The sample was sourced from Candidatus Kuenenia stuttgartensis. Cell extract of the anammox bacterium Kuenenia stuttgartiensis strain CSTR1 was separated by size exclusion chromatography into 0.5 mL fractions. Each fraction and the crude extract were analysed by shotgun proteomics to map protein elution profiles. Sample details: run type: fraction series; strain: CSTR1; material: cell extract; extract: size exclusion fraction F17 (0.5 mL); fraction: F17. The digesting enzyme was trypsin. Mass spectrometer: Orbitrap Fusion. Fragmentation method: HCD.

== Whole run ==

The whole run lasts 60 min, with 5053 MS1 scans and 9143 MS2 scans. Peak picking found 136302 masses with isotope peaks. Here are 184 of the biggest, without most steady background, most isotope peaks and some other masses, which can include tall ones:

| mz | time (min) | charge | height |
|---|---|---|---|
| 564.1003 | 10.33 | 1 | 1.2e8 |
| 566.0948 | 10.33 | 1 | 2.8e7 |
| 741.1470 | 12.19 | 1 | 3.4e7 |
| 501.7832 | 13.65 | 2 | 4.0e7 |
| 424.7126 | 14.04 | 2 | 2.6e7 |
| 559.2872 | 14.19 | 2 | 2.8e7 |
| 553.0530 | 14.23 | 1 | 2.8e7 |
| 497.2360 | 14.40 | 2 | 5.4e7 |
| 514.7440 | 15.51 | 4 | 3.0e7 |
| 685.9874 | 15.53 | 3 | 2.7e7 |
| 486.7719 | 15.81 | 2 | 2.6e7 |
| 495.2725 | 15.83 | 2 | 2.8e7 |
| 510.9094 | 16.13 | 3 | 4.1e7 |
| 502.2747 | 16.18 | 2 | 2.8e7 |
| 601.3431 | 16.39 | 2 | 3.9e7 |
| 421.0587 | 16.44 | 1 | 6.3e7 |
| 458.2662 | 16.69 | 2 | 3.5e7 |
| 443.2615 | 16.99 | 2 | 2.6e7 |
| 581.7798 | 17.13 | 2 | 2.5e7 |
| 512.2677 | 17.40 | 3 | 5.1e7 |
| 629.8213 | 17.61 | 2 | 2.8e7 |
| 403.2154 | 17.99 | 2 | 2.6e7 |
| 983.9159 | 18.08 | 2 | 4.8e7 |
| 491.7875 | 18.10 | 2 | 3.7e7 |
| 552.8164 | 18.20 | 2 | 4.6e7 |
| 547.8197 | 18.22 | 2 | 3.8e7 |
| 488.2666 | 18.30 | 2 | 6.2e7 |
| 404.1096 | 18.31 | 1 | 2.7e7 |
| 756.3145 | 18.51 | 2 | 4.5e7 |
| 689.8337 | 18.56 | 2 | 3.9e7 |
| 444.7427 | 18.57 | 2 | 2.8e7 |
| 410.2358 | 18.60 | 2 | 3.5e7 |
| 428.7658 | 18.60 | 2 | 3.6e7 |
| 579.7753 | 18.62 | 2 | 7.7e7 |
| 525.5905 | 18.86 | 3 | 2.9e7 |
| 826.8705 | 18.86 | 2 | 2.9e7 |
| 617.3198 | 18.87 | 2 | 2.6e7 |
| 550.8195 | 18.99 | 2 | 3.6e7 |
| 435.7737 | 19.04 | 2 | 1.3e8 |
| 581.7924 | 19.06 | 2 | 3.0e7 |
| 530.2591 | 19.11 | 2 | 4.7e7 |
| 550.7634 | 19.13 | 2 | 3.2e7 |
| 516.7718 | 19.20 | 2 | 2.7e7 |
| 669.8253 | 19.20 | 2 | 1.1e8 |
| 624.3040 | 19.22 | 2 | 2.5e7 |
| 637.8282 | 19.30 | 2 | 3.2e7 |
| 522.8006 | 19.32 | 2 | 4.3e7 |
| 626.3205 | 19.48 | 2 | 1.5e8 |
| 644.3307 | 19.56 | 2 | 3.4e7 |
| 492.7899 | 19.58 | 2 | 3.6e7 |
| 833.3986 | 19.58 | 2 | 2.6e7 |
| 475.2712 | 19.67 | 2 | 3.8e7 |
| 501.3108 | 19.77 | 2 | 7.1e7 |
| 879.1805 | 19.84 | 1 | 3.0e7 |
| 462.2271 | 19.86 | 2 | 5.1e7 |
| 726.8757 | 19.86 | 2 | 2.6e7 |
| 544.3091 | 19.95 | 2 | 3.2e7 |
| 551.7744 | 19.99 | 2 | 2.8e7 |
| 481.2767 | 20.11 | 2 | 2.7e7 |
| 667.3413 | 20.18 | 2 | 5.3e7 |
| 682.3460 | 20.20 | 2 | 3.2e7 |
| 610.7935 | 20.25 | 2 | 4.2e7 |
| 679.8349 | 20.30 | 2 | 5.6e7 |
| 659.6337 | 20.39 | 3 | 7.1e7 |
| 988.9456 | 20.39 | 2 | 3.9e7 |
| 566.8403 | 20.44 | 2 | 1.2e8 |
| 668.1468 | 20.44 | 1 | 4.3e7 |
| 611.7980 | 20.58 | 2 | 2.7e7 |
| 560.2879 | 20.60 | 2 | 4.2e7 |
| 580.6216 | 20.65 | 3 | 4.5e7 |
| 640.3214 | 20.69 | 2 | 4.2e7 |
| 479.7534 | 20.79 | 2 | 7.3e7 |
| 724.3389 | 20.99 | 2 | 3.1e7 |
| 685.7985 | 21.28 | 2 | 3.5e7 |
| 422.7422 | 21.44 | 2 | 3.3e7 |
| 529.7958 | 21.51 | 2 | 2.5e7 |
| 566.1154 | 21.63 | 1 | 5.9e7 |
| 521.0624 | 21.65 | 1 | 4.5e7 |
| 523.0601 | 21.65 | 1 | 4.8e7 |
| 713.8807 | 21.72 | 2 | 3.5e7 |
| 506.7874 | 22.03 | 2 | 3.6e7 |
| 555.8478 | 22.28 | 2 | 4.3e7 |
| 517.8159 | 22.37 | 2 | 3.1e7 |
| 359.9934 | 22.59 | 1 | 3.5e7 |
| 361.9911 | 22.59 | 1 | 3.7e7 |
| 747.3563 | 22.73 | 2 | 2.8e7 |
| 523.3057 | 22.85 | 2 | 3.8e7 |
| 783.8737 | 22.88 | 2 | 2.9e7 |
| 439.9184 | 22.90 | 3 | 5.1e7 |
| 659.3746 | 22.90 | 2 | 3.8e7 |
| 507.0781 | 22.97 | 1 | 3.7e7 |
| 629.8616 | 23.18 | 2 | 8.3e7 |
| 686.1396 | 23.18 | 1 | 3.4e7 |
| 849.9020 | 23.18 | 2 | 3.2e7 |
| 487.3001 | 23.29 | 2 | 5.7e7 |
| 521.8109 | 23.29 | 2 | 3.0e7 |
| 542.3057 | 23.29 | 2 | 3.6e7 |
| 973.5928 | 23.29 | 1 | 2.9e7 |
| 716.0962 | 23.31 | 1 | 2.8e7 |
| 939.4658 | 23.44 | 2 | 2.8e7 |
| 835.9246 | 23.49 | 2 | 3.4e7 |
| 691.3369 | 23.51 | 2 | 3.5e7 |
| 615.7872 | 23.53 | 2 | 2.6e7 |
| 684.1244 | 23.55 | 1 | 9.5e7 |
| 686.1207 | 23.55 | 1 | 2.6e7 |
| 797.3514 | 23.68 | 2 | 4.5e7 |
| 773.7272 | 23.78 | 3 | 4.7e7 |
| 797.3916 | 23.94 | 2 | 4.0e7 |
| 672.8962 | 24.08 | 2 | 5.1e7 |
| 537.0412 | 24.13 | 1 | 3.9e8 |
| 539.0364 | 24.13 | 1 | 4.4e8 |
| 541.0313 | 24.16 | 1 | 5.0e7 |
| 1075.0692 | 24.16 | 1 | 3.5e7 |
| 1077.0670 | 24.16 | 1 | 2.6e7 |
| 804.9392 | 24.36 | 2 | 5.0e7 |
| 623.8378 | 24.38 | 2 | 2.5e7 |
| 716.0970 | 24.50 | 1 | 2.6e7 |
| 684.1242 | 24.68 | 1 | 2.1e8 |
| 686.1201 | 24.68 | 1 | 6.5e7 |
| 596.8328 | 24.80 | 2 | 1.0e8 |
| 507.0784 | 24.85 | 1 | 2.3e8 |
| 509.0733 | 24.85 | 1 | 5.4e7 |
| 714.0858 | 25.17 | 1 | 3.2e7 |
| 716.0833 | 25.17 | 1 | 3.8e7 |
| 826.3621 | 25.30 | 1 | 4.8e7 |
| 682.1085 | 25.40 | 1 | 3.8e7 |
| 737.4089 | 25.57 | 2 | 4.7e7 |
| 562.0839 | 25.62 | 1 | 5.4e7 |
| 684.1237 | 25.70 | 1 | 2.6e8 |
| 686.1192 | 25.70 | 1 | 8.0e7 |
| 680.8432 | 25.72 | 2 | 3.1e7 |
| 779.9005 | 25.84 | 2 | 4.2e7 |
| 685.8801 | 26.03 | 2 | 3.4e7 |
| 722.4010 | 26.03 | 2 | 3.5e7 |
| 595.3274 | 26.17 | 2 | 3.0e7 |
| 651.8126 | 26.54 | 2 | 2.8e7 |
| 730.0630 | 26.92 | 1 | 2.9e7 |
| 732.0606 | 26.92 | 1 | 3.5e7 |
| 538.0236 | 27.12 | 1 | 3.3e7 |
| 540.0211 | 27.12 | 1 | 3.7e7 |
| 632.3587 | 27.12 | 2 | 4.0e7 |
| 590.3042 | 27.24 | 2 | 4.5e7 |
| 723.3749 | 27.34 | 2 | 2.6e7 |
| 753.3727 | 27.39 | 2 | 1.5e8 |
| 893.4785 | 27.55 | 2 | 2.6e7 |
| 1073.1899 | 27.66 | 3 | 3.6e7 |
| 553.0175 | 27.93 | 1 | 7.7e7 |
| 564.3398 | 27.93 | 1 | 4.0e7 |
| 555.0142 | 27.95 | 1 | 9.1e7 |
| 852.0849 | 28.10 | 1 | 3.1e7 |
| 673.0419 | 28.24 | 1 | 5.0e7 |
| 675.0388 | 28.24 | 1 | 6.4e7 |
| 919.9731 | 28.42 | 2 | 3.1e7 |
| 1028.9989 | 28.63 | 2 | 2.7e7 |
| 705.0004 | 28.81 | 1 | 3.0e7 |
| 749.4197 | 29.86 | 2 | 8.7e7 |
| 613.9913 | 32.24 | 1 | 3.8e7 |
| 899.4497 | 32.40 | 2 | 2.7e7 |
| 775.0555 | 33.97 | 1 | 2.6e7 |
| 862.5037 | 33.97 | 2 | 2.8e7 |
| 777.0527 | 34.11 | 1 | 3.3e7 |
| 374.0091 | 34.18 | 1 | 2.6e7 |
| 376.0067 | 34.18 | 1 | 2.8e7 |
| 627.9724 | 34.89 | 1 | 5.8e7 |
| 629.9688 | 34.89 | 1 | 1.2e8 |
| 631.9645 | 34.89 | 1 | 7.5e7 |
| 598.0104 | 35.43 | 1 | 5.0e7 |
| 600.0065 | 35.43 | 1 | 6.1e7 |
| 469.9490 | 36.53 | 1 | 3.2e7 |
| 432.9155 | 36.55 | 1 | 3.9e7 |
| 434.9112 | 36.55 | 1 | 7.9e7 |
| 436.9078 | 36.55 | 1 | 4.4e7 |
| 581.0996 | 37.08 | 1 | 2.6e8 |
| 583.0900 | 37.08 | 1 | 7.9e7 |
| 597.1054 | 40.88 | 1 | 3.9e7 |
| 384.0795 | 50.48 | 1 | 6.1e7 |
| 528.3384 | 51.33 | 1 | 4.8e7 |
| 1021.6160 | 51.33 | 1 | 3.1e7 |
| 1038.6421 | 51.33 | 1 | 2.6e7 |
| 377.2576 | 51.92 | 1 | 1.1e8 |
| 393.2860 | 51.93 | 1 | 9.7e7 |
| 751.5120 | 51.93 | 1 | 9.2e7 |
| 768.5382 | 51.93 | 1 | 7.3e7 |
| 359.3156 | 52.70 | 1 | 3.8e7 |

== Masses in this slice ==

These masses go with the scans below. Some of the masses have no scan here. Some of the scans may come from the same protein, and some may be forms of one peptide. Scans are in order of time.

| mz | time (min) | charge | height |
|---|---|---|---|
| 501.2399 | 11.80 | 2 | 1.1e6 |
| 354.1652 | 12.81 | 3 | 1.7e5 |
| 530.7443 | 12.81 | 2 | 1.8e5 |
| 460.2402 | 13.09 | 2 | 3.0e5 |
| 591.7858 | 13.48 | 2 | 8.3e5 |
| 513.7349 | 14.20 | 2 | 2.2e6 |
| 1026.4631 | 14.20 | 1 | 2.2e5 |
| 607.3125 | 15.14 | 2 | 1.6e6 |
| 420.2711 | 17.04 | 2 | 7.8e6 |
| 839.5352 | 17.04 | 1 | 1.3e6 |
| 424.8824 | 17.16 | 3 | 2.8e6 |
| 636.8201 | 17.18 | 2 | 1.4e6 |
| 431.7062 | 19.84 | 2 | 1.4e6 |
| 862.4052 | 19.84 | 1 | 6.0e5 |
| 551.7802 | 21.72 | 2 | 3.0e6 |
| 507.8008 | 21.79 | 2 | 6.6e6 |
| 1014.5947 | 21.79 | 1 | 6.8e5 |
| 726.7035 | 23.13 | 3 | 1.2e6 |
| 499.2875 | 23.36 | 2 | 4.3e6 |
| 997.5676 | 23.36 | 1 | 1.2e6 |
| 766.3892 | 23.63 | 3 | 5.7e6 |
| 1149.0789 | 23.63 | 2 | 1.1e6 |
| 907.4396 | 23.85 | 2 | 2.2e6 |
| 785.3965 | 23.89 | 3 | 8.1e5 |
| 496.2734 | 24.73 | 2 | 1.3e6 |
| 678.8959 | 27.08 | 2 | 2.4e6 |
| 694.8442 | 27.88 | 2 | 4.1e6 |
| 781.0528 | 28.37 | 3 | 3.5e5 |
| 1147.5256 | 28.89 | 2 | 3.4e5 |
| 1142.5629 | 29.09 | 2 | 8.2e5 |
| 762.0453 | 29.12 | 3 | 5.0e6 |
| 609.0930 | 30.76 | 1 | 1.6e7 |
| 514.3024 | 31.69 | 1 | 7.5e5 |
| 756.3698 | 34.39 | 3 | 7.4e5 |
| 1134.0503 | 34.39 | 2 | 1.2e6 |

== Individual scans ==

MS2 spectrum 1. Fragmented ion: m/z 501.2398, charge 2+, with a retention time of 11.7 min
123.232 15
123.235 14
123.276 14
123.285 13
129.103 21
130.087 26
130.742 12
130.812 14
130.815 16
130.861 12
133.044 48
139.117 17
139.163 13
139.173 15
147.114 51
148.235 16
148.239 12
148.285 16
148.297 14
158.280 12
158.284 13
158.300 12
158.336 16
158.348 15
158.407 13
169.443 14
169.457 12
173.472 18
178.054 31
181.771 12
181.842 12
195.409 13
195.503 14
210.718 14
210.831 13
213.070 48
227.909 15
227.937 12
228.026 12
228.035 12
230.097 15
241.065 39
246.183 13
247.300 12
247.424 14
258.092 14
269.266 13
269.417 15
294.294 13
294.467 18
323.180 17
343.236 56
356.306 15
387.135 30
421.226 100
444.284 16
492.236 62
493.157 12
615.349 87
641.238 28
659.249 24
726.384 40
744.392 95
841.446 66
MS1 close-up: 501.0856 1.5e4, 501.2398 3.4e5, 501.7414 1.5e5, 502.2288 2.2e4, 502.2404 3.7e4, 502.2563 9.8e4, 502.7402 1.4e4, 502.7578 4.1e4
Labelled peaks:
147.114 y(1) +K
246.183 y(2) +V
343.236 y(3) +P
444.284 y(4) +T
615.349 y(6) +GN
744.392 y(7) +E
841.446 y(8) +P
421.226 y(8)++
258.092 b(2) +C[+57.0215]P
387.135 b(3) +E
659.249 b(6) +GNT
129.103 y(1)-H2O
130.087 y(1)-NH3
726.384 y(7)-H2O
641.238 b(6)-H2O
133.044 a(1)
230.097 a(2)
492.236 precursor-H2O++
Rank 1: C[+57.0215]PEGNTPVK
Probability: 99%
Also possible: none found
From: Energy-dependent translational throttle protein EttA (oleB, Q1Q5R4, Kuenenia stuttgartiensis)

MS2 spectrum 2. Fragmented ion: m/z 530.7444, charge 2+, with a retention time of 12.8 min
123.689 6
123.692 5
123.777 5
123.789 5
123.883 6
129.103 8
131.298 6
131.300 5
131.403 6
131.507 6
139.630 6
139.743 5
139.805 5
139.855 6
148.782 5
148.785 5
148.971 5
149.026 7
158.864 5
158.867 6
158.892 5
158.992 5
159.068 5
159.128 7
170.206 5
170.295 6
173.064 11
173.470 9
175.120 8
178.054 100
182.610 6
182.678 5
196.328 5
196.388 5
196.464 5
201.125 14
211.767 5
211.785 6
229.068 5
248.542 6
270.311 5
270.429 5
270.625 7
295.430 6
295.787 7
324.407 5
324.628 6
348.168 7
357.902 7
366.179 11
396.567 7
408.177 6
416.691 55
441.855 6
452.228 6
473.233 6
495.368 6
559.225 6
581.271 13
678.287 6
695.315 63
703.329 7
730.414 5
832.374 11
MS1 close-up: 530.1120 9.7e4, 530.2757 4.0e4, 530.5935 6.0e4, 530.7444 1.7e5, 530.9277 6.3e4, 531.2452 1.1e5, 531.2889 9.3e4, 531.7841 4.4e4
Labelled peaks:
175.120 y(1) +R
452.228 y(3) +YN
581.271 y(4) +E
695.315 y(5) +N
832.374 y(6) +H
416.691 y(6)++
473.233 y(7)++ +L
366.179 b(3) +DLH
678.287 y(5)-NH3
408.177 y(6)-NH3++
348.168 b(3)-H2O
201.125 a(2)
Rank 1: DLHNEYNR
Probability: 99%
Also possible: none found
From: Energy-dependent translational throttle protein EttA (oleB, Q1Q5R4, Kuenenia stuttgartiensis)

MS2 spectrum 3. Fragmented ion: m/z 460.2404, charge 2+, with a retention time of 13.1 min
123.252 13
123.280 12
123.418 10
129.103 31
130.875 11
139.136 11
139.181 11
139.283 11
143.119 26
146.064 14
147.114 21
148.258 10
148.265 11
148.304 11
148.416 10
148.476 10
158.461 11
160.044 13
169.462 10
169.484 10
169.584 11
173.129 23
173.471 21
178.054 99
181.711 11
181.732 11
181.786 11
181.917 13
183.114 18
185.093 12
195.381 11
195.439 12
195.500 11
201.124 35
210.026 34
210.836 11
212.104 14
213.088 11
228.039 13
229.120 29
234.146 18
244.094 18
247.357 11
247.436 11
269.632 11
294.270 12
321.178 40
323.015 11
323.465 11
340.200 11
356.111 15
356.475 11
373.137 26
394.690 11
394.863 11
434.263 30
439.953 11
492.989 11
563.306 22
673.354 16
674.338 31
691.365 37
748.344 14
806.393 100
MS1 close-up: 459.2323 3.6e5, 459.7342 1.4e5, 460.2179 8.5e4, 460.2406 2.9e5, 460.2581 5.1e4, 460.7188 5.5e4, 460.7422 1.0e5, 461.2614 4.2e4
Labelled peaks:
147.114 y(1) +K
234.146 y(2) +S
321.178 y(3) +S
434.263 y(4) +L
563.306 y(5) +E
691.365 y(6) +Q
806.393 y(7) +D
229.120 b(2) +ID
129.103 y(1)-H2O
673.354 y(6)-H2O
674.338 y(6)-NH3
201.124 a(2)
373.137 internal-DQE
Rank 1: IDQELSSK
Probability: 99%
Also possible: none found
From: ATP synthase subunit alpha (atpA, Q1Q3H2, Kuenenia stuttgartiensis)

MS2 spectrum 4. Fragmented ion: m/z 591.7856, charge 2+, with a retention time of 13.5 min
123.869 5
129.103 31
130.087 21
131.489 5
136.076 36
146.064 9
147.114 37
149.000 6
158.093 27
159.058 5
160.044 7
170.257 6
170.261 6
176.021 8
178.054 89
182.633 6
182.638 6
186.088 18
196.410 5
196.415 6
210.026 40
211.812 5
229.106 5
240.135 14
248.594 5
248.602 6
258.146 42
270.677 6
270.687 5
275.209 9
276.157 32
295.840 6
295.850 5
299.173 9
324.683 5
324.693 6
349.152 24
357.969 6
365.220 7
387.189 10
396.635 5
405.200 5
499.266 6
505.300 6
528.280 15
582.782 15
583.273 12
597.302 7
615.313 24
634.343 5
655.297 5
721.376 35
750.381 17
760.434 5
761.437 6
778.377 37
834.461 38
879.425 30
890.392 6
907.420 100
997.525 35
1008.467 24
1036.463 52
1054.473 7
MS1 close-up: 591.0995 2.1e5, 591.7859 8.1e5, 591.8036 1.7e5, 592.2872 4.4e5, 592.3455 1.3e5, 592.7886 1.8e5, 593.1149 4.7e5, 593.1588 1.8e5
Labelled peaks:
147.114 y(1) +K
276.157 y(2) +E
405.200 y(3) +E
655.297 y(5) +SY
528.280 b(4)
615.313 b(5) +S
778.377 b(6) +Y
907.420 b(7) +E
1036.463 b(8) +E
129.103 y(1)-H2O
130.087 y(1)-NH3
258.146 y(2)-H2O
387.189 y(3)-H2O
597.302 b(5)-H2O
890.392 b(7)-NH3
750.381 a(6)
879.425 a(7)
1008.467 a(8)
582.782 precursor-H2O++
583.273 precursor-NH3++
136.076 immonium Y
Rank 1: REIESYEEK
Probability: 99%
Also possible: none found
From: ATP synthase subunit alpha (atpA, Q1Q3H2, Kuenenia stuttgartiensis)
Another precursor seems to contribute: NAYLSETEKK [z=2] - b(2) 186.088, y(2) 275.209, b(3) 349.152, y(4) 505.300, y(5) 634.343, y(6) 721.376, y(7) 834.461, y(8) 997.525

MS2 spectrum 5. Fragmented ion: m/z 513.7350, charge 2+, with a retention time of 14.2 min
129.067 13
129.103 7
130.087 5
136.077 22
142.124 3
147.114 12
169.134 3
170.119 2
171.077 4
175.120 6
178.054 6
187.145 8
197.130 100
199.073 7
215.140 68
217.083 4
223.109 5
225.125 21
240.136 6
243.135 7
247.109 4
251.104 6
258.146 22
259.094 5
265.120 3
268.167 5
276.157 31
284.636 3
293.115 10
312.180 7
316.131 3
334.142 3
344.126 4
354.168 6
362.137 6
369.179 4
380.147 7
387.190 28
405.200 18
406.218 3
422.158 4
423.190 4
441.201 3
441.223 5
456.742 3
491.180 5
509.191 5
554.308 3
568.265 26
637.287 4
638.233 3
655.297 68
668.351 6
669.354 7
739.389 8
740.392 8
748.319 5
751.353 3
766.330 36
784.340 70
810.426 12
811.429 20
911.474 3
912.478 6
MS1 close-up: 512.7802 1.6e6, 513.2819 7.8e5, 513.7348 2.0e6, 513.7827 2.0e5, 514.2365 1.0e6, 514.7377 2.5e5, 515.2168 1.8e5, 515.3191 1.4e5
Compared with scan 4, the neutral mass is about 156.10 Da lighter. Recurring here: that scan's y(1), y(2), y(3) and y(5).
Labelled peaks:
147.114 y(1) +K
276.157 y(2) +E
405.200 y(3) +E
568.265 y(4) +Y
284.636 y(4)++
655.297 y(5) +S
784.340 y(6) +E
243.135 b(2) +EI
129.103 y(1)-H2O
130.087 y(1)-NH3
258.146 y(2)-H2O
387.190 y(3)-H2O
637.287 y(5)-H2O
766.330 y(6)-H2O
225.125 b(2)-H2O
354.168 b(3)-H2O
441.201 b(4)-H2O
215.140 a(2)
199.073 internal-ES-H2O
217.083 internal-ES
223.109 internal-SY-CO
251.104 internal-SY
259.094 internal-EE
265.120 internal-YE-CO
293.115 internal-YE
362.137 internal-ESY-H2O
380.147 internal-ESY
422.158 internal-YEE
509.191 internal-ESYE
136.077 immonium Y
Rank 1: EIESYEEK
Probability: 99%
Also possible: none found
From: ATP synthase subunit alpha (atpA, Q1Q3H2, Kuenenia stuttgartiensis)
Another precursor seems to contribute: LTAANIEHR [z=2] - y(1) 175.120, y(2) 312.180, y(3) 441.223, y(4) 554.308, y(5) 668.351, y(6) 739.389, y(7) 810.426, y(8) 911.474

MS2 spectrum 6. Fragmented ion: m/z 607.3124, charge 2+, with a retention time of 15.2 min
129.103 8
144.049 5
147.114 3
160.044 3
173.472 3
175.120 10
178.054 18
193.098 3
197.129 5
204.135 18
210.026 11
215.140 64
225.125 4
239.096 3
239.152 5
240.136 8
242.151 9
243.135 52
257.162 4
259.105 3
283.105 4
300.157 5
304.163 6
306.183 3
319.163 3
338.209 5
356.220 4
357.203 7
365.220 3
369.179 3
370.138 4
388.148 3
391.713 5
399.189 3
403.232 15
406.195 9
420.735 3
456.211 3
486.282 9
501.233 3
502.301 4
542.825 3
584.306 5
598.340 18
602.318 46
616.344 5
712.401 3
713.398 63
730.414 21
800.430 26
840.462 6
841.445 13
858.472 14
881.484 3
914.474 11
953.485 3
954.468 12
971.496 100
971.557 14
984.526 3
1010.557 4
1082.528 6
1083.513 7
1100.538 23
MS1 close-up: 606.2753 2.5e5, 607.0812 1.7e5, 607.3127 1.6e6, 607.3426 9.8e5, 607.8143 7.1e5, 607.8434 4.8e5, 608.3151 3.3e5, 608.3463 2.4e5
Labelled peaks:
175.120 y(1) +R
304.163 y(2) +E
403.232 y(3) +V
502.301 y(4) +V
616.344 y(5) +N
713.398 y(6) +P
357.203 y(6)++
800.430 y(7) +S
914.474 y(8) +N
971.496 y(9) +G
1100.538 y(10) +E
243.135 b(2) +IE
300.157 b(3) +G
501.233 b(5) +NS
391.713 y(7)-H2O++
953.485 y(9)-H2O
954.468 y(9)-NH3
1082.528 y(10)-H2O
1083.513 y(10)-NH3
225.125 b(2)-H2O
215.140 a(2)
259.105 internal-GNS
388.148 internal-EGNS
Rank 1: IEGNSPNVVER
Probability: 99%
Also possible: none found
From: ATP synthase subunit alpha (atpA, Q1Q3H2, Kuenenia stuttgartiensis)

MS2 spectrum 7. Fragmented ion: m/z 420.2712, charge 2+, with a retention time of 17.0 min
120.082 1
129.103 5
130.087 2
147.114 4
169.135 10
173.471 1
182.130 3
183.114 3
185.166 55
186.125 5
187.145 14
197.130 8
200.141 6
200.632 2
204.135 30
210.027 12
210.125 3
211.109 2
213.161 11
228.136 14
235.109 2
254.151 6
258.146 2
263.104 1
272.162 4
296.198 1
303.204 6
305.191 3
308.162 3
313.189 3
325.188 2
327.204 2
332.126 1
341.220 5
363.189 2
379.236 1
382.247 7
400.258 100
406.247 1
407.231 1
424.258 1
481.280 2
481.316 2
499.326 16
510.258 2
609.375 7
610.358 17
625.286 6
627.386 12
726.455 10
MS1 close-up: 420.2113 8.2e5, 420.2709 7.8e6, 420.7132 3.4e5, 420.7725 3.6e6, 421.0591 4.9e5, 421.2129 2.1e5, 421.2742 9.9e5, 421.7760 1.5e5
Labelled peaks:
147.114 y(1) +K
204.135 y(2) +G
303.204 y(3) +V
400.258 y(4) +P
200.632 y(4)++
499.326 y(5) +V
627.386 y(6) +Q
726.455 y(7) +V
213.161 b(2) +IV
341.220 b(3) +Q
129.103 y(1)-H2O
130.087 y(1)-NH3
186.125 y(2)-H2O
382.247 y(4)-H2O
610.358 y(6)-NH3
185.166 a(2)
169.135 internal-VP-CO
197.130 internal-VP
200.141 internal-VQ-CO
228.136 internal-VQ
254.151 internal-PVG
296.198 internal-VPV
325.188 internal-QVP
327.204 internal-VQV
424.258 internal-VQVP
Rank 1: IVQVPVGK
Probability: 99%
Also possible: none found
From: ATP synthase subunit alpha (atpA, Q1Q3H2, Kuenenia stuttgartiensis)

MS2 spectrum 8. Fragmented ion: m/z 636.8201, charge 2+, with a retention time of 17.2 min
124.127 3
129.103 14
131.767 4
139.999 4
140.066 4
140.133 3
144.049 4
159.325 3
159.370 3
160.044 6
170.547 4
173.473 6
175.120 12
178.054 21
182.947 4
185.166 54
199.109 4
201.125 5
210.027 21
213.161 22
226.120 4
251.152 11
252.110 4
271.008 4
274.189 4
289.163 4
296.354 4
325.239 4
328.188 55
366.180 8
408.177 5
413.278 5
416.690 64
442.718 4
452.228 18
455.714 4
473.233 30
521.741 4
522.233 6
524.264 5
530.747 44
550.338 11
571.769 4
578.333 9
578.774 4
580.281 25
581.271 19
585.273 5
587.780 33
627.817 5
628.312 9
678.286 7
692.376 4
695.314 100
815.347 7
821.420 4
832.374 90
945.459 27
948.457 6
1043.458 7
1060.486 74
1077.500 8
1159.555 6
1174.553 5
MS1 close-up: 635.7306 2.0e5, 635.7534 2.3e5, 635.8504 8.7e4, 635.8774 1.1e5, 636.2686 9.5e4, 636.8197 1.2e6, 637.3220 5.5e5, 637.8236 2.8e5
Against scan 2, the neutral mass is about 212.15 Da heavier. Shared peaks include scan 2's y(1), y(3), y(4), y(5), y(6), y(6)++ and y(7)++. Shifted by that mass: that scan's b(3) to 578.333 (b(5) here).
Labelled peaks:
175.120 y(1) +R
289.163 y(2) +N
452.228 y(3) +Y
581.271 y(4) +E
695.314 y(5) +N
832.374 y(6) +H
416.690 y(6)++
945.459 y(7) +L
473.233 y(7)++
1060.486 y(8) +D
530.747 y(8)++
1159.555 y(9) +V
580.281 y(9)++
213.161 b(2) +LV
328.188 b(3) +D
578.333 b(5) +LH
692.376 b(6) +N
821.420 b(7) +E
678.286 y(5)-NH3
815.347 y(6)-NH3
408.177 y(6)-NH3++
1043.458 y(8)-NH3
521.741 y(8)-H2O++
522.233 y(8)-NH3++
571.769 y(9)-NH3++
185.166 a(2)
550.338 a(5)
627.817 precursor-H2O++
628.312 precursor-NH3++
251.152 internal-LH
252.110 internal-HN
366.180 internal-DLH
Rank 1: LVDLHNEYNR
Probability: 99%
Also possible: none found
From: Energy-dependent translational throttle protein EttA (oleB, Q1Q5R4, Kuenenia stuttgartiensis)

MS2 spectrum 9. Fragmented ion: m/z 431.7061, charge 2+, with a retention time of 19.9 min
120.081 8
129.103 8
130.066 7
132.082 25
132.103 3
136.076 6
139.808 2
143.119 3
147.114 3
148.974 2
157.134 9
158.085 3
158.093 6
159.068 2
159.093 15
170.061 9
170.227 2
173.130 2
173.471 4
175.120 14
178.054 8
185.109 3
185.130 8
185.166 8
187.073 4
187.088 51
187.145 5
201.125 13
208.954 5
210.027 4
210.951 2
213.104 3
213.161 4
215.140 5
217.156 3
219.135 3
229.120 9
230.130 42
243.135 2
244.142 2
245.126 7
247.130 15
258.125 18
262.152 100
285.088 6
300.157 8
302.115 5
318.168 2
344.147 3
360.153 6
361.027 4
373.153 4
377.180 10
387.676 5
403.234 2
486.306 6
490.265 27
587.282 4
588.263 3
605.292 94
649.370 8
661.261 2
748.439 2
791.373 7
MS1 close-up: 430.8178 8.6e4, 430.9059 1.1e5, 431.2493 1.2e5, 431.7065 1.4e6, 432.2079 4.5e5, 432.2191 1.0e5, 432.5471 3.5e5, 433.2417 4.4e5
Labelled peaks:
175.120 y(1) +R
262.152 y(2) +S
377.180 y(3) +D
490.265 y(4) +L
605.292 y(5) +D
791.373 y(6) +W
258.125 b(2) +AW
373.153 b(3) +D
158.093 y(1)-NH3
244.142 y(2)-H2O
245.126 y(2)-NH3
360.153 y(3)-NH3
587.282 y(5)-H2O
588.263 y(5)-NH3
387.676 y(6)-NH3++
230.130 a(2)
201.125 internal-DL-CO
229.120 internal-DL
302.115 internal-WD
344.147 internal-DLD
159.093 immonium W
Rank 1: AWDLDSR
Probability: 99%
Also possible: none found
From: Energy-dependent translational throttle protein EttA (oleB, Q1Q5R4, Kuenenia stuttgartiensis)

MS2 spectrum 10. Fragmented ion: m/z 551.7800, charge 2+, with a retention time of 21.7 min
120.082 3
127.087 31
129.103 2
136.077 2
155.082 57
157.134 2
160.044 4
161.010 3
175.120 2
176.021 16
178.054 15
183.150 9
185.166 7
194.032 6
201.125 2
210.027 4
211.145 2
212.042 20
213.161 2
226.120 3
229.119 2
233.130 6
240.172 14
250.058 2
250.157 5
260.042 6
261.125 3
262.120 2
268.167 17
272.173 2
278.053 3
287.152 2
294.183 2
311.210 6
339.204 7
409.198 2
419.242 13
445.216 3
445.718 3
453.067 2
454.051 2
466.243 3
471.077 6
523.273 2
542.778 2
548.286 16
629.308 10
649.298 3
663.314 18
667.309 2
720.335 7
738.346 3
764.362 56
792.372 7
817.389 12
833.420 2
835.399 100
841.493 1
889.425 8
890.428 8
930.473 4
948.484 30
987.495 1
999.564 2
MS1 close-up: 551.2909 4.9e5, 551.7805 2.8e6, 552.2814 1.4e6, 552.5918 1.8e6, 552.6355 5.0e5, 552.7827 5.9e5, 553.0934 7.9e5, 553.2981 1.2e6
Labelled peaks:
272.173 y(2) +RP
419.242 y(3) +F
548.286 y(4) +E
663.314 y(5) +D
764.362 y(6) +T
835.399 y(7) +A
948.484 y(8) +I
523.273 y(9)++ +P
155.082 b(2) +GP
268.167 b(3) +I
339.204 b(4) +A
987.495 b(9)
817.389 y(7)-H2O
409.198 y(7)-H2O++
930.473 y(8)-H2O
250.157 b(3)-H2O
127.087 a(2)
240.172 a(3)
311.210 a(4)
542.778 precursor-H2O++
183.150 internal-PI-CO
211.145 internal-PI
120.082 immonium F
Rank 1: GPIATDEFRP
Probability: 99%
Also possible: none found
From: ATP synthase subunit alpha (atpA, Q1Q3H2, Kuenenia stuttgartiensis)

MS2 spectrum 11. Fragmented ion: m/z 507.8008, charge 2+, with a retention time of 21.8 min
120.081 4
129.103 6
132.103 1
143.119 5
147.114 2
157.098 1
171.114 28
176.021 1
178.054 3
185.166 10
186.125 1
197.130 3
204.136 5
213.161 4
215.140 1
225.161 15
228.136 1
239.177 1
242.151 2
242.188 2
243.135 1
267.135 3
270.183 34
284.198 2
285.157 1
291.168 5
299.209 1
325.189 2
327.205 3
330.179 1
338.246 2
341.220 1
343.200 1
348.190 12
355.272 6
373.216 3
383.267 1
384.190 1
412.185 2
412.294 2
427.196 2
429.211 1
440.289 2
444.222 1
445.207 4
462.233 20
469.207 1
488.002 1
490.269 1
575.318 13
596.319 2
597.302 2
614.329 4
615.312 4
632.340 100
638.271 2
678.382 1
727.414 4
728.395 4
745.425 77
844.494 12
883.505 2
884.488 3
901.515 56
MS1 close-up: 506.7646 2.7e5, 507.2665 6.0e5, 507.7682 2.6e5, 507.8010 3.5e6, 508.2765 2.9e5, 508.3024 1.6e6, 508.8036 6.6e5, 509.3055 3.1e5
Labelled peaks:
147.114 y(1) +K
204.136 y(2) +G
291.168 y(3) +S
348.190 y(4) +G
462.233 y(5) +N
575.318 y(6) +L
632.340 y(7) +G
745.425 y(8) +L
373.216 y(8)++
844.494 y(9) +V
901.515 y(10) +G
171.114 b(2) +IG
270.183 b(3) +V
383.267 b(4) +L
440.289 b(5) +G
129.103 y(1)-H2O
186.125 y(2)-H2O
330.179 y(4)-H2O
444.222 y(5)-H2O
445.207 y(5)-NH3
614.329 y(7)-H2O
615.312 y(7)-NH3
727.414 y(8)-H2O
728.395 y(8)-NH3
883.505 y(10)-H2O
884.488 y(10)-NH3
143.119 a(2)
242.188 a(3)
355.272 a(4)
412.294 a(5)
157.098 internal-GV
185.166 internal-VL-CO
213.161 internal-VL
228.136 internal-LN
284.198 internal-LGL
285.157 internal-GLN
327.205 internal-GVLG
Rank 1: IGVLGLNGSGK
Probability: 99%
Also possible: none found
From: Energy-dependent translational throttle protein EttA (oleB, Q1Q5R4, Kuenenia stuttgartiensis)

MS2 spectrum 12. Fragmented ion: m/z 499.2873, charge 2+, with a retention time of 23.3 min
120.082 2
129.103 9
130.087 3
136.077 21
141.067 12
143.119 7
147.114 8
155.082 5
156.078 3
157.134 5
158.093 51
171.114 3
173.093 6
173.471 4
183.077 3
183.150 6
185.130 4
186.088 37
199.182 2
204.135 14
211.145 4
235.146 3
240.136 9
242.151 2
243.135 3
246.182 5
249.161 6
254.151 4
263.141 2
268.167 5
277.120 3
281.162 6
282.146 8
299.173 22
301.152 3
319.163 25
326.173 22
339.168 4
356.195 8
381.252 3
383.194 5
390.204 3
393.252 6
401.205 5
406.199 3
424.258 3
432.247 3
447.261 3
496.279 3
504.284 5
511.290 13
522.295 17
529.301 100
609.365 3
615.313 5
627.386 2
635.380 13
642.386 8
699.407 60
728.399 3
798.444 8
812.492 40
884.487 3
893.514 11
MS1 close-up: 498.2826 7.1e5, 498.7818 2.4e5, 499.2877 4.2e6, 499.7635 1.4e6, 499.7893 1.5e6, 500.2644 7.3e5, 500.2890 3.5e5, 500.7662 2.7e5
Labelled peaks:
147.114 y(1) +K
204.135 y(2) +G
319.163 y(3) +D
432.247 y(4) +I
529.301 y(5) +P
642.386 y(6) +L
699.407 y(7) +G
812.492 y(8) +L
186.088 b(2) +NA
299.173 b(3) +L
356.195 b(4) +G
129.103 y(1)-H2O
130.087 y(1)-NH3
301.152 y(3)-H2O
511.290 y(5)-H2O
281.162 b(3)-H2O
282.146 b(3)-NH3
339.168 b(4)-NH3
158.093 a(2)
143.119 internal-LG-CO
157.134 internal-AL-CO
171.114 internal-LG
183.150 internal-LP-CO
185.130 internal-AL
211.145 internal-LP
242.151 internal-ALG
268.167 internal-GLP
326.173 internal-PID
381.252 internal-LGLP
383.194 internal-PIDG
Rank 1: NALGLPIDGK
Probability: 99%
Also possible: none found
From: ATP synthase subunit alpha (atpA, Q1Q3H2, Kuenenia stuttgartiensis)

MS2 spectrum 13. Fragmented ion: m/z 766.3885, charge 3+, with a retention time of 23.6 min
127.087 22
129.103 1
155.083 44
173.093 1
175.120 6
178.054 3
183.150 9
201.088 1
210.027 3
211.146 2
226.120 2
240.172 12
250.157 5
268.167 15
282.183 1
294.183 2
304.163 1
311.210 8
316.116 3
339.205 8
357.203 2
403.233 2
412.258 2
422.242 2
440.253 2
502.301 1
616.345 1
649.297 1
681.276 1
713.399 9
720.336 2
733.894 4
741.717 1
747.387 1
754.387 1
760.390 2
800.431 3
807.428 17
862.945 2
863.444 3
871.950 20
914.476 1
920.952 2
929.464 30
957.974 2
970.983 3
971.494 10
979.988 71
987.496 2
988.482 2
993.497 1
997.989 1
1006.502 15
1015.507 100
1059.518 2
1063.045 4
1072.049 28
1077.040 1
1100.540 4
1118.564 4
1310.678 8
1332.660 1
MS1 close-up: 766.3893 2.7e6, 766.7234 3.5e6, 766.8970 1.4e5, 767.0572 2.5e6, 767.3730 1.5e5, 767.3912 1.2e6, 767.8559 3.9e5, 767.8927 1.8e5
Relative to scan 6, the neutral mass is about 1083.53 Da heavier. Recurring here: scan 6's y(4), y(5), y(6), y(6)++, y(7), y(8), y(9) and y(10).
Labelled peaks:
175.120 y(1) +R
304.163 y(2) +E
403.233 y(3) +V
502.301 y(4) +V
616.345 y(5) +N
713.399 y(6) +P
357.203 y(6)++
800.431 y(7) +S
914.476 y(8) +N
971.494 y(9) +G
1100.540 y(10) +E
1310.678 y(12) +PI
733.894 y(13)++ +R
807.428 y(14)++ +F
871.950 y(15)++ +E
929.464 y(16)++ +D
979.988 y(17)++ +T
1015.507 y(18)++ +A
1072.049 y(19)++ +I
747.387 y(20)+++ +P
155.083 b(2) +GP
268.167 b(3) +I
339.205 b(4) +A
440.253 b(5) +T
987.496 b(9)
862.945 y(15)-H2O++
863.444 y(15)-NH3++
920.952 y(16)-NH3++
970.983 y(17)-H2O++
1006.502 y(18)-H2O++
1063.045 y(19)-H2O++
250.157 b(3)-H2O
422.242 b(5)-H2O
127.087 a(2)
240.172 a(3)
311.210 a(4)
412.258 a(5)
760.390 precursor-H2O+++
173.093 internal-AT
183.150 internal-PI-CO
211.146 internal-PI
282.183 internal-PIA
Rank 1: GPIATDEFRPIEGNSPNVVER
Probability: 99%
Also possible: none found
From: ATP synthase subunit alpha (atpA, Q1Q3H2, Kuenenia stuttgartiensis)

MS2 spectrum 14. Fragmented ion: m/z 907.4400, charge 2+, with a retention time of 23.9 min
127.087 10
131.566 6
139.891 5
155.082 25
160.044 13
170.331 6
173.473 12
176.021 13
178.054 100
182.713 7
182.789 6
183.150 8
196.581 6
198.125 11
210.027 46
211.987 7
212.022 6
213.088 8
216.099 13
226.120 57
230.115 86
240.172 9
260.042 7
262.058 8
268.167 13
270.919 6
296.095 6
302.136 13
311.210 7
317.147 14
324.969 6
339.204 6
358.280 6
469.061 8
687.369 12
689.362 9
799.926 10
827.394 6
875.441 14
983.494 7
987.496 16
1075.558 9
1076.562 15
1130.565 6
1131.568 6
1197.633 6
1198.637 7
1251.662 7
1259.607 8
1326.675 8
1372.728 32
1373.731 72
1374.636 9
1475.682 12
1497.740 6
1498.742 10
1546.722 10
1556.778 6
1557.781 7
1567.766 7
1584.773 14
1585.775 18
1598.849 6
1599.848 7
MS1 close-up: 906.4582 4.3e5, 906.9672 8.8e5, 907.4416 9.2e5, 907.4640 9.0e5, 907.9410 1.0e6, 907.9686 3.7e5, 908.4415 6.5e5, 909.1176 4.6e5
Against scan 13, the neutral mass is about 483.28 Da lighter. The peaks in common include scan 13's b(2), b(3), b(4) and b(9). Shifted by that mass: that scan's y(6) to 230.115 (y(2) here), y(7) to 317.147 (y(3) here), y(12) to 827.394 (y(8) here).
Labelled peaks:
230.115 y(2) +PN
317.147 y(3) +S
827.394 y(8)
983.494 y(9) +R
1130.565 y(10) +F
1259.607 y(11) +E
1374.636 y(12) +D
1475.682 y(13) +T
1546.722 y(14) +A
155.082 b(2) +GP
268.167 b(3) +I
339.204 b(4) +A
987.496 b(9)
1197.633 b(11) +PI
1326.675 b(12) +E
1497.740 b(14) +GN
1584.773 b(15) +S
213.088 y(2)-NH3
127.087 a(2)
240.172 a(3)
311.210 a(4)
1556.778 a(15)
1131.568 y(10) M+1
1198.637 b(11) M+1
1498.742 b(14) M+1
1557.781 a(15) M+1
1585.775 b(15) M+1
Rank 1: GPIATDEFRPIEGNSPN
Probability: 99%
Also possible: none found
From: ATP synthase subunit alpha (atpA, Q1Q3H2, Kuenenia stuttgartiensis)

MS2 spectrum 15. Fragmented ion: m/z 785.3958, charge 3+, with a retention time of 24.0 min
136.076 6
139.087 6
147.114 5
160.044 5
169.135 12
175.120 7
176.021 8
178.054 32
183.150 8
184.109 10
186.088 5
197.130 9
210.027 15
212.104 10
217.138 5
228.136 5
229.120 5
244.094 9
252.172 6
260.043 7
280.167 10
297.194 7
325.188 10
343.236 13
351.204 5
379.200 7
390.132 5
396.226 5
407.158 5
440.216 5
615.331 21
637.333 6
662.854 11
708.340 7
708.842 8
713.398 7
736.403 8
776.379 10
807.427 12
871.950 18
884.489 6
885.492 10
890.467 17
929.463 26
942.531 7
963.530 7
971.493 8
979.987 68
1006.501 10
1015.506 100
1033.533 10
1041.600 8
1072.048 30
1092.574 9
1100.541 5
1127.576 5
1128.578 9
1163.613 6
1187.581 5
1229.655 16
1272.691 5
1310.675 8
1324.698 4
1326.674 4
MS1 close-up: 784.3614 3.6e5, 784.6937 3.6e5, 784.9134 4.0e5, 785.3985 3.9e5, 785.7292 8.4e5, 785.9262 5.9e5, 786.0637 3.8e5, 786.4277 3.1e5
Relative to scan 13, this peptide measures about 57.02 Da heavier. Recurring here: that scan's y(10), y(12), y(14)++, y(15)++, y(16)++, y(17)++, y(18)++ and y(19)++. Moved by the same mass: scan 13's b(2) to 212.104, b(3) to 325.188, b(4) to 396.226.
Labelled peaks:
175.120 y(1) +R
713.398 y(6)
971.493 y(9) +GNS
1100.541 y(10) +E
1310.675 y(12) +PI
807.427 y(14)++ +FR
871.950 y(15)++ +E
929.463 y(16)++ +D
979.987 y(17)++ +T
1015.506 y(18)++ +A
1072.048 y(19)++ +I
212.104 b(2) +[+57.0215]-GP
325.188 b(3) +I
396.226 b(4) +A
1006.501 y(18)-H2O++
184.109 a(2)
297.194 a(3)
229.120 internal-VE
Rank 1: [+57.0215]-GPIATDEFRPIEGNSPNVVER
Probability: 60%
Also possible: none found
From: ATP synthase subunit alpha (atpA, Q1Q3H2, Kuenenia stuttgartiensis), if the peptide is right

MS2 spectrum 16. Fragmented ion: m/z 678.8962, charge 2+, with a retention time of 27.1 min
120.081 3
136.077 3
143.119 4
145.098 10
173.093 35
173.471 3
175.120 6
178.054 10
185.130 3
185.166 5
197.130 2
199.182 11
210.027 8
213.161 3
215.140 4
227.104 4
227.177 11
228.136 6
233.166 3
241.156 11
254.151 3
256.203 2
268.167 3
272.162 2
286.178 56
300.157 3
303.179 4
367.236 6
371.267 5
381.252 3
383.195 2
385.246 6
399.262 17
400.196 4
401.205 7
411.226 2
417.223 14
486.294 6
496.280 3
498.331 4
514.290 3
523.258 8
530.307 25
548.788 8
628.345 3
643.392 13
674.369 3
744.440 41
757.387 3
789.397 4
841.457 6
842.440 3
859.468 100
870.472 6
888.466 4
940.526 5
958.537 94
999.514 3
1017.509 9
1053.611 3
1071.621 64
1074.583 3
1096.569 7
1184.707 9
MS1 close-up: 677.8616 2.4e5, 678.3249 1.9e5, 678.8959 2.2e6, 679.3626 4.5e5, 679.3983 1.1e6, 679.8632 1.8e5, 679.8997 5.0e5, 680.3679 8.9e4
Labelled peaks:
175.120 y(1) +R
303.179 y(2) +Q
417.223 y(3) +N
530.307 y(4) +I
643.392 y(5) +I
744.440 y(6) +T
859.468 y(7) +D
958.537 y(8) +V
1071.621 y(9) +L
1184.707 y(10) +I
173.093 b(2) +TA
286.178 b(3) +I
399.262 b(4) +L
498.331 b(5) +V
400.196 y(3)-NH3
841.457 y(7)-H2O
842.440 y(7)-NH3
940.526 y(8)-H2O
1053.611 y(9)-H2O
268.167 b(3)-H2O
381.252 b(4)-H2O
145.098 a(2)
371.267 a(4)
185.130 internal-AI
185.166 internal-LV-CO
197.130 internal-TI-H2O
199.182 internal-IL-CO
213.161 internal-LV
215.140 internal-TI
227.177 internal-IL
228.136 internal-IN
Rank 1: TAILVDTIINQR
Probability: 99%
Also possible: none found
From: ATP synthase subunit alpha (atpA, Q1Q3H2, Kuenenia stuttgartiensis)

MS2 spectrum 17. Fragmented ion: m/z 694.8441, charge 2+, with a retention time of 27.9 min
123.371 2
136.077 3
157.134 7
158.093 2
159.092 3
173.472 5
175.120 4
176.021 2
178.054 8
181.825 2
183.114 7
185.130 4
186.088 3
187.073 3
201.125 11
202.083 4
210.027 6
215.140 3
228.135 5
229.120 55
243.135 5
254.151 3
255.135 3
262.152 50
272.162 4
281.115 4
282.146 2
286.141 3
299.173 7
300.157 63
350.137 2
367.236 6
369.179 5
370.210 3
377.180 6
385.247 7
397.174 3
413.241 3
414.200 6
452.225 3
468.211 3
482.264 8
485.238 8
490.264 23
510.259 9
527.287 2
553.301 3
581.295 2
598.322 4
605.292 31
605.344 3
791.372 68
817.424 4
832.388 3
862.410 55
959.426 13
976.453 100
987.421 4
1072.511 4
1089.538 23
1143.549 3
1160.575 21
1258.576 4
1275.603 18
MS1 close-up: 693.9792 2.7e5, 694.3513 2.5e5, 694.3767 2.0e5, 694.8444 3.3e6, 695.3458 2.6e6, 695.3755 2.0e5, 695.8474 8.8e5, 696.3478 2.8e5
Compared with scan 9, this peptide measures about 526.28 Da heavier. The peaks in common include scan 9's y(1), y(2), y(3), y(4), y(5) and y(6).
Labelled peaks:
175.120 y(1) +R
262.152 y(2) +S
377.180 y(3) +D
490.264 y(4) +L
605.292 y(5) +D
791.372 y(6) +W
862.410 y(7) +A
976.453 y(8) +N
1089.538 y(9) +L
1160.575 y(10) +A
1275.603 y(11) +D
229.120 b(2) +ID
300.157 b(3) +A
413.241 b(4) +L
527.287 b(5) +N
598.322 b(6) +A
158.093 y(1)-NH3
959.426 y(8)-NH3
1072.511 y(9)-NH3
1143.549 y(10)-NH3
1258.576 y(11)-NH3
282.146 b(3)-H2O
510.259 b(5)-NH3
581.295 b(6)-NH3
201.125 a(2)
272.162 a(3)
385.247 a(4)
157.134 internal-AL-CO
185.130 internal-AL
186.088 internal-NA
187.073 internal-DA
228.135 internal-LN
299.173 internal-ALN
370.210 internal-ALNA
414.200 internal-DALN
159.092 immonium W
Rank 1: IDALNAWDLDSR
Probability: 99%
Also possible: none found
From: Energy-dependent translational throttle protein EttA (oleB, Q1Q5R4, Kuenenia stuttgartiensis)

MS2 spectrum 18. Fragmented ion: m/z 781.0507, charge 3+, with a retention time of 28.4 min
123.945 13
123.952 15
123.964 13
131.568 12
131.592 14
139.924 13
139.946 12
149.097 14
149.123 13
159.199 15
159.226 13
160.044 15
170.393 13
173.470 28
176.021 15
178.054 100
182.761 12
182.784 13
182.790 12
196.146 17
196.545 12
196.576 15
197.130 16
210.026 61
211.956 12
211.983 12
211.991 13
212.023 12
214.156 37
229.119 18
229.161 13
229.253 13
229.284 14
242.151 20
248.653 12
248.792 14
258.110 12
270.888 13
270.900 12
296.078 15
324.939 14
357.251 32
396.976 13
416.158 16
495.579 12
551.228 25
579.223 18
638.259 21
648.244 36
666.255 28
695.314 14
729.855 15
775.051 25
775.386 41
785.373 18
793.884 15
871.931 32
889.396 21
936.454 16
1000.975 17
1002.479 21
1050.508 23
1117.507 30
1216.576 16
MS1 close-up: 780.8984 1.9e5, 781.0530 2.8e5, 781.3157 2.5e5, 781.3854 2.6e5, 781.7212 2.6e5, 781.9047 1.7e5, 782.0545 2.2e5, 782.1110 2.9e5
Labelled peaks:
695.314 y(5)
889.396 y(6) +H[+57.0215]
1002.479 y(7) +L
1117.507 y(8) +D
1216.576 y(9) +V
729.855 y(11)++ +EL
793.884 y(12)++ +Q
871.931 y(14)++ +GV
936.454 y(15)++ +E
1000.975 y(16)++ +E
1050.508 y(17)++ +V
242.151 b(2) +QI
785.373 y(12)-NH3++
214.156 a(2)
775.051 precursor-H2O+++
775.386 precursor-NH3+++
Rank 1: QIVEEGVQELVDLH[+57.0215]NEYNR
Probability: 90%
Also possible: none found
From: Energy-dependent translational throttle protein EttA (oleB, Q1Q5R4, Kuenenia stuttgartiensis)

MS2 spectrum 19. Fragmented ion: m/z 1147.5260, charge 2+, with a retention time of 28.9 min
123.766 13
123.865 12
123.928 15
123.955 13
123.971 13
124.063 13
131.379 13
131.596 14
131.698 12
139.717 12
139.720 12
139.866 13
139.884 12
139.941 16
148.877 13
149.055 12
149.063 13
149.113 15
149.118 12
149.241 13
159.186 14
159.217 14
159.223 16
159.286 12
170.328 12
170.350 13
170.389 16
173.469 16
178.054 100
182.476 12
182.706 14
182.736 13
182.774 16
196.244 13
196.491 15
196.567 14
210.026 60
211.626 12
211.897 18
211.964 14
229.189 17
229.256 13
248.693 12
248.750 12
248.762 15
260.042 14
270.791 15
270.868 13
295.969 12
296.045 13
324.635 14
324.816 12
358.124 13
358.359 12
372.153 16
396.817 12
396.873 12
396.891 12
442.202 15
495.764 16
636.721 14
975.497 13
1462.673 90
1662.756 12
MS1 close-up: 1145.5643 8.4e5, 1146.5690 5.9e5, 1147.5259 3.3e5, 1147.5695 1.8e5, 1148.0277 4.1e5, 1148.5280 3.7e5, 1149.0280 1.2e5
Labelled peaks:
975.497 y(8)
1462.673 y(13)
1662.756 y(15) +AE
Rank 1: INEQFAEPMSGDEMNALIER
Probability: 55%
Also possible: none found
From: Energy-dependent translational throttle protein EttA (oleB, Q1Q5R4, Kuenenia stuttgartiensis), if the peptide is right

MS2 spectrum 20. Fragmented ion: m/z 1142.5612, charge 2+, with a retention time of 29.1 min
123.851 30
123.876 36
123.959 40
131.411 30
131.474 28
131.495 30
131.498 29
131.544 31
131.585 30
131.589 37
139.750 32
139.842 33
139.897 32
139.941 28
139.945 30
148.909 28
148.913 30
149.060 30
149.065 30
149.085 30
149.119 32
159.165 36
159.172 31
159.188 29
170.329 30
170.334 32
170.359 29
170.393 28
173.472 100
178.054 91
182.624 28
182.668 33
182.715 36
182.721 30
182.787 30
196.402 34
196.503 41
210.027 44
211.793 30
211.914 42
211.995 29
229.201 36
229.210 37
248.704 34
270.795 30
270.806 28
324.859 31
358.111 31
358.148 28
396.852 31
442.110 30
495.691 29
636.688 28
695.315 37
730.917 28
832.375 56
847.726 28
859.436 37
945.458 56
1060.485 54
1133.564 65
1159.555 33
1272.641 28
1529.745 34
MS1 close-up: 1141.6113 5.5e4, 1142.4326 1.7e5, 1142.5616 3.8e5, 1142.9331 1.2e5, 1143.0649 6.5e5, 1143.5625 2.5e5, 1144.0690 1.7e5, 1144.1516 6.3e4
Compared with scan 18, this peptide measures about 57.02 Da lighter. Shared peaks include scan 18's y(5). Moved by the same mass: scan 18's y(6) to 832.375, y(7) to 945.458, y(8) to 1060.485, y(9) to 1159.555.
Labelled peaks:
695.315 y(5)
832.375 y(6) +H
945.458 y(7) +L
1060.485 y(8) +D
1159.555 y(9) +V
1272.641 y(10) +L
1529.745 y(12) +QE
1133.564 precursor-H2O++
Rank 1: QIVEEGVQELVDLHNEYNR
Probability: 90%
Also possible: none found
From: Energy-dependent translational throttle protein EttA (oleB, Q1Q5R4, Kuenenia stuttgartiensis)

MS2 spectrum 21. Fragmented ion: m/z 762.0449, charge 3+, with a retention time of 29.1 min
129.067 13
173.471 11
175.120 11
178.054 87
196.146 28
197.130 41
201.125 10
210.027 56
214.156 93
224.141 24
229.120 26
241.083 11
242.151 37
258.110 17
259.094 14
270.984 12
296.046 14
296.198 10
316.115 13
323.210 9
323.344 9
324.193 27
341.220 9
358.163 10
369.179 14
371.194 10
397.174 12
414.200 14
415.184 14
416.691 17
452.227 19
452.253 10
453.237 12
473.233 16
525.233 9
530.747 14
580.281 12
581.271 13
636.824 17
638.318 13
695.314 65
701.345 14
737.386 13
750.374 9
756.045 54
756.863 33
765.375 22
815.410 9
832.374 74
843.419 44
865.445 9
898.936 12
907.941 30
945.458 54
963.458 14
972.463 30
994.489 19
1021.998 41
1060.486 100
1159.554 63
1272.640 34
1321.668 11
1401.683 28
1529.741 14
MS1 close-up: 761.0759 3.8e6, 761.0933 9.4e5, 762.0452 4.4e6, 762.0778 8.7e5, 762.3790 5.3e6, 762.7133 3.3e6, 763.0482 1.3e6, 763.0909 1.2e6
Same neutral mass as scan 20, in a different charge state and at about the same time. The peaks in common include that scan's y(5), y(6), y(7), y(8), y(9), y(10) and y(12).
Labelled peaks:
175.120 y(1) +R
452.227 y(3) +YN
581.271 y(4) +E
695.314 y(5) +N
832.374 y(6) +H
416.691 y(6)++
945.458 y(7) +L
473.233 y(7)++
1060.486 y(8) +D
530.747 y(8)++
1159.554 y(9) +V
580.281 y(9)++
1272.640 y(10) +L
636.824 y(10)++
1401.683 y(11) +E
701.345 y(11)++
1529.741 y(12) +Q
765.375 y(12)++
843.419 y(14)++ +GV
907.941 y(15)++ +E
972.463 y(16)++ +E
1021.998 y(17)++ +V
242.151 b(2) +QI
341.220 b(3) +V
756.863 y(12)-NH3++
898.936 y(15)-H2O++
963.458 y(16)-H2O++
224.141 b(2)-H2O
323.210 b(3)-H2O
324.193 b(3)-NH3
452.253 b(4)-H2O
453.237 b(4)-NH3
638.318 b(6)-H2O
737.386 b(7)-H2O
865.445 b(8)-H2O
994.489 b(9)-H2O
1321.668 b(12)-H2O
214.156 a(2)
756.045 precursor-H2O+++
201.125 internal-VE-CO
229.120 internal-VE
241.083 internal-EE-H2O
258.110 internal-QE
259.094 internal-EE
316.115 internal-EEG
358.163 internal-VEE
371.194 internal-QEL
414.200 internal-EGVQ
415.184 internal-VEEG
Rank 1: QIVEEGVQELVDLHNEYNR
Probability: 99%
Also possible: none found
From: Energy-dependent translational throttle protein EttA (oleB, Q1Q5R4, Kuenenia stuttgartiensis)

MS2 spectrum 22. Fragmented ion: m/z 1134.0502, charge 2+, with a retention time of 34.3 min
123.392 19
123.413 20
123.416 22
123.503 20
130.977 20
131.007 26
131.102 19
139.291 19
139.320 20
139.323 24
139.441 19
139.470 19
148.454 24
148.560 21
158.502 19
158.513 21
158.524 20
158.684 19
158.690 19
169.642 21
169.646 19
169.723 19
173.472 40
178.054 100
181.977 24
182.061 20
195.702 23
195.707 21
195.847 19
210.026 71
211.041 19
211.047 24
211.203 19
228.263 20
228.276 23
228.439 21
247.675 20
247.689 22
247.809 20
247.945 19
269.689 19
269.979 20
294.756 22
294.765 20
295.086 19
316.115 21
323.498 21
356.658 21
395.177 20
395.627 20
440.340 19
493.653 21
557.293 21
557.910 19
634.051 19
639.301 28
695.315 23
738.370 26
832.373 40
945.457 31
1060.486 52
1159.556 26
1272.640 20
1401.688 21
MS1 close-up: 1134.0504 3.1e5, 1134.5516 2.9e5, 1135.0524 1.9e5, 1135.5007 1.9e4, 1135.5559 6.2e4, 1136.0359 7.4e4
Against scan 20, this peptide measures about 17.02 Da lighter. Recurring here: that scan's y(5), y(6), y(7), y(8), y(9) and y(10).
Labelled peaks:
695.315 y(5)
832.373 y(6) +H
945.457 y(7) +L
1060.486 y(8) +D
1159.556 y(9) +V
1272.640 y(10) +L
1401.688 y(11) +E
639.301 b(6)
738.370 b(7) +V
Rank 1: [-17.0265]-QIVEEGVQELVDLHNEYNR
Probability: 99%
Also possible: none found
From: Energy-dependent translational throttle protein EttA (oleB, Q1Q5R4, Kuenenia stuttgartiensis)

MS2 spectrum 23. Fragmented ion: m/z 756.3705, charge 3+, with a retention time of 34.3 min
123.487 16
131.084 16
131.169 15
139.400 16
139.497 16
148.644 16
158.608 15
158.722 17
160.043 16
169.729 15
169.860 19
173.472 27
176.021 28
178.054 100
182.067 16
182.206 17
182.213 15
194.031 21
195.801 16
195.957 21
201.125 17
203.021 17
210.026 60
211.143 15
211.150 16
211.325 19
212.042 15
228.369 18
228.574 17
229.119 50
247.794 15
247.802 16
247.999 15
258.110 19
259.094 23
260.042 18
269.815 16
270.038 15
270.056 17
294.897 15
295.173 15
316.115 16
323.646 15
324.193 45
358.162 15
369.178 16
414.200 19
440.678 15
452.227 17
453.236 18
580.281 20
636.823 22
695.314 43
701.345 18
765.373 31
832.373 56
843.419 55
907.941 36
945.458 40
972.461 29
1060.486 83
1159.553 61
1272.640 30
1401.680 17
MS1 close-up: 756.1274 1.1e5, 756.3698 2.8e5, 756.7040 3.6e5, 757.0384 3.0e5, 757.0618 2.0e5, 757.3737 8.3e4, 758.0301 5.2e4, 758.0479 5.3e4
Same neutral mass as scan 22, at another charge and at about the same time. Recurring here: that scan's y(5), y(6), y(7), y(8), y(9), y(10) and y(11).
Labelled peaks:
452.227 y(3) +YNR
695.314 y(5) +NE
832.373 y(6) +H
945.458 y(7) +L
1060.486 y(8) +D
1159.553 y(9) +V
580.281 y(9)++
1272.640 y(10) +L
636.823 y(10)++
1401.680 y(11) +E
701.345 y(11)++
765.373 y(12)++ +Q
843.419 y(14)++ +GV
907.941 y(15)++ +E
972.461 y(16)++ +E
324.193 b(3) +[-17.0265]-QIV
453.236 b(4) +E
316.115 internal-EEG
358.162 internal-VEE
414.200 internal-EGVQ
Rank 1: [-17.0265]-QIVEEGVQELVDLHNEYNR
Probability: 99%
Also possible: none found
From: Energy-dependent translational throttle protein EttA (oleB, Q1Q5R4, Kuenenia stuttgartiensis)

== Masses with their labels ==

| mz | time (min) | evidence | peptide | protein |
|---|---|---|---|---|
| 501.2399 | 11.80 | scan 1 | C[+57.0215]PEGNTPVK | oleB |
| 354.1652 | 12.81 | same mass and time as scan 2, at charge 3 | DLHNEYNR | oleB |
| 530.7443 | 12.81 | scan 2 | DLHNEYNR | oleB |
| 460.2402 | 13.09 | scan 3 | IDQELSSK | atpA |
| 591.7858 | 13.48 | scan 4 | REIESYEEK | atpA |
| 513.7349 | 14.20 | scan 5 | EIESYEEK | atpA |
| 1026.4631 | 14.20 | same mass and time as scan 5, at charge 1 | EIESYEEK | atpA |
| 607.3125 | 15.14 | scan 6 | IEGNSPNVVER | atpA |
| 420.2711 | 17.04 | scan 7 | IVQVPVGK | atpA |
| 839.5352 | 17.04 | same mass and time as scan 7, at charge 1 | IVQVPVGK | atpA |
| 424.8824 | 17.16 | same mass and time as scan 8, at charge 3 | LVDLHNEYNR | oleB |
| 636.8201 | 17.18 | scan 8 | LVDLHNEYNR | oleB |
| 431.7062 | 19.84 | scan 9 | AWDLDSR | oleB |
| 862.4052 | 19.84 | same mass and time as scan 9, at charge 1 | AWDLDSR | oleB |
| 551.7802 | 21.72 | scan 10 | GPIATDEFRP | atpA |
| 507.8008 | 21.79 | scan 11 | IGVLGLNGSGK | oleB |
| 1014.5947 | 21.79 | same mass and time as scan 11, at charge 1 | IGVLGLNGSGK | oleB |
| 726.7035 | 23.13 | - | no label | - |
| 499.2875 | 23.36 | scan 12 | NALGLPIDGK | atpA |
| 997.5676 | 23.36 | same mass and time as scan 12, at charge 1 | NALGLPIDGK | atpA |
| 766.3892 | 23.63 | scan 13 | GPIATDEFRPIEGNSPNVVER | atpA |
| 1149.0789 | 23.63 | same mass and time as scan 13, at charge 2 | GPIATDEFRPIEGNSPNVVER | atpA |
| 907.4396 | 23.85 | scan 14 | GPIATDEFRPIEGNSPN | atpA |
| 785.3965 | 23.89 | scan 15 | [+57.0215]-GPIATDEFRPIEGNSPNVVER (uncertain) | atpA, if the peptide is right |
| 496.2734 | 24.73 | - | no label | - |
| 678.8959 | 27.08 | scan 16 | TAILVDTIINQR | atpA |
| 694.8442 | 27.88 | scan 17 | IDALNAWDLDSR | oleB |
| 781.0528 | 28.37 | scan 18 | QIVEEGVQELVDLH[+57.0215]NEYNR | oleB |
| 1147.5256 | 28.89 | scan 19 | INEQFAEPMSGDEMNALIER (uncertain) | oleB, if the peptide is right |
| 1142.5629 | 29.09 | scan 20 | QIVEEGVQELVDLHNEYNR | oleB |
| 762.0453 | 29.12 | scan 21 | QIVEEGVQELVDLHNEYNR | oleB |
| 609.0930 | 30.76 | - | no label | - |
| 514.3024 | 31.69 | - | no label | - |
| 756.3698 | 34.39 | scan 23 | [-17.0265]-QIVEEGVQELVDLHNEYNR | oleB |
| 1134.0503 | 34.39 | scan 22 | [-17.0265]-QIVEEGVQELVDLHNEYNR | oleB |

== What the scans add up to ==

- Scans 1, 2, 8, 9, 11, 17, 18, 20, 21, 22 and 23: 7 peptides of Energy-dependent translational throttle protein EttA (oleB, Q1Q5R4, Kuenenia stuttgartiensis). These scans cover residues 38-48, 91-109, 137-148 and 158-166 of its 561 residues. Scan 19 may belong here too.
- Scans 3, 4, 5, 6, 7, 10, 12, 13, 14 and 16: 10 peptides of ATP synthase subunit alpha (atpA, Q1Q3H2, Kuenenia stuttgartiensis). These scans cover residues 14-22, 94-101, 109-139, 176-187 and 481-488 of its 504 residues. Scan 15 may belong here too.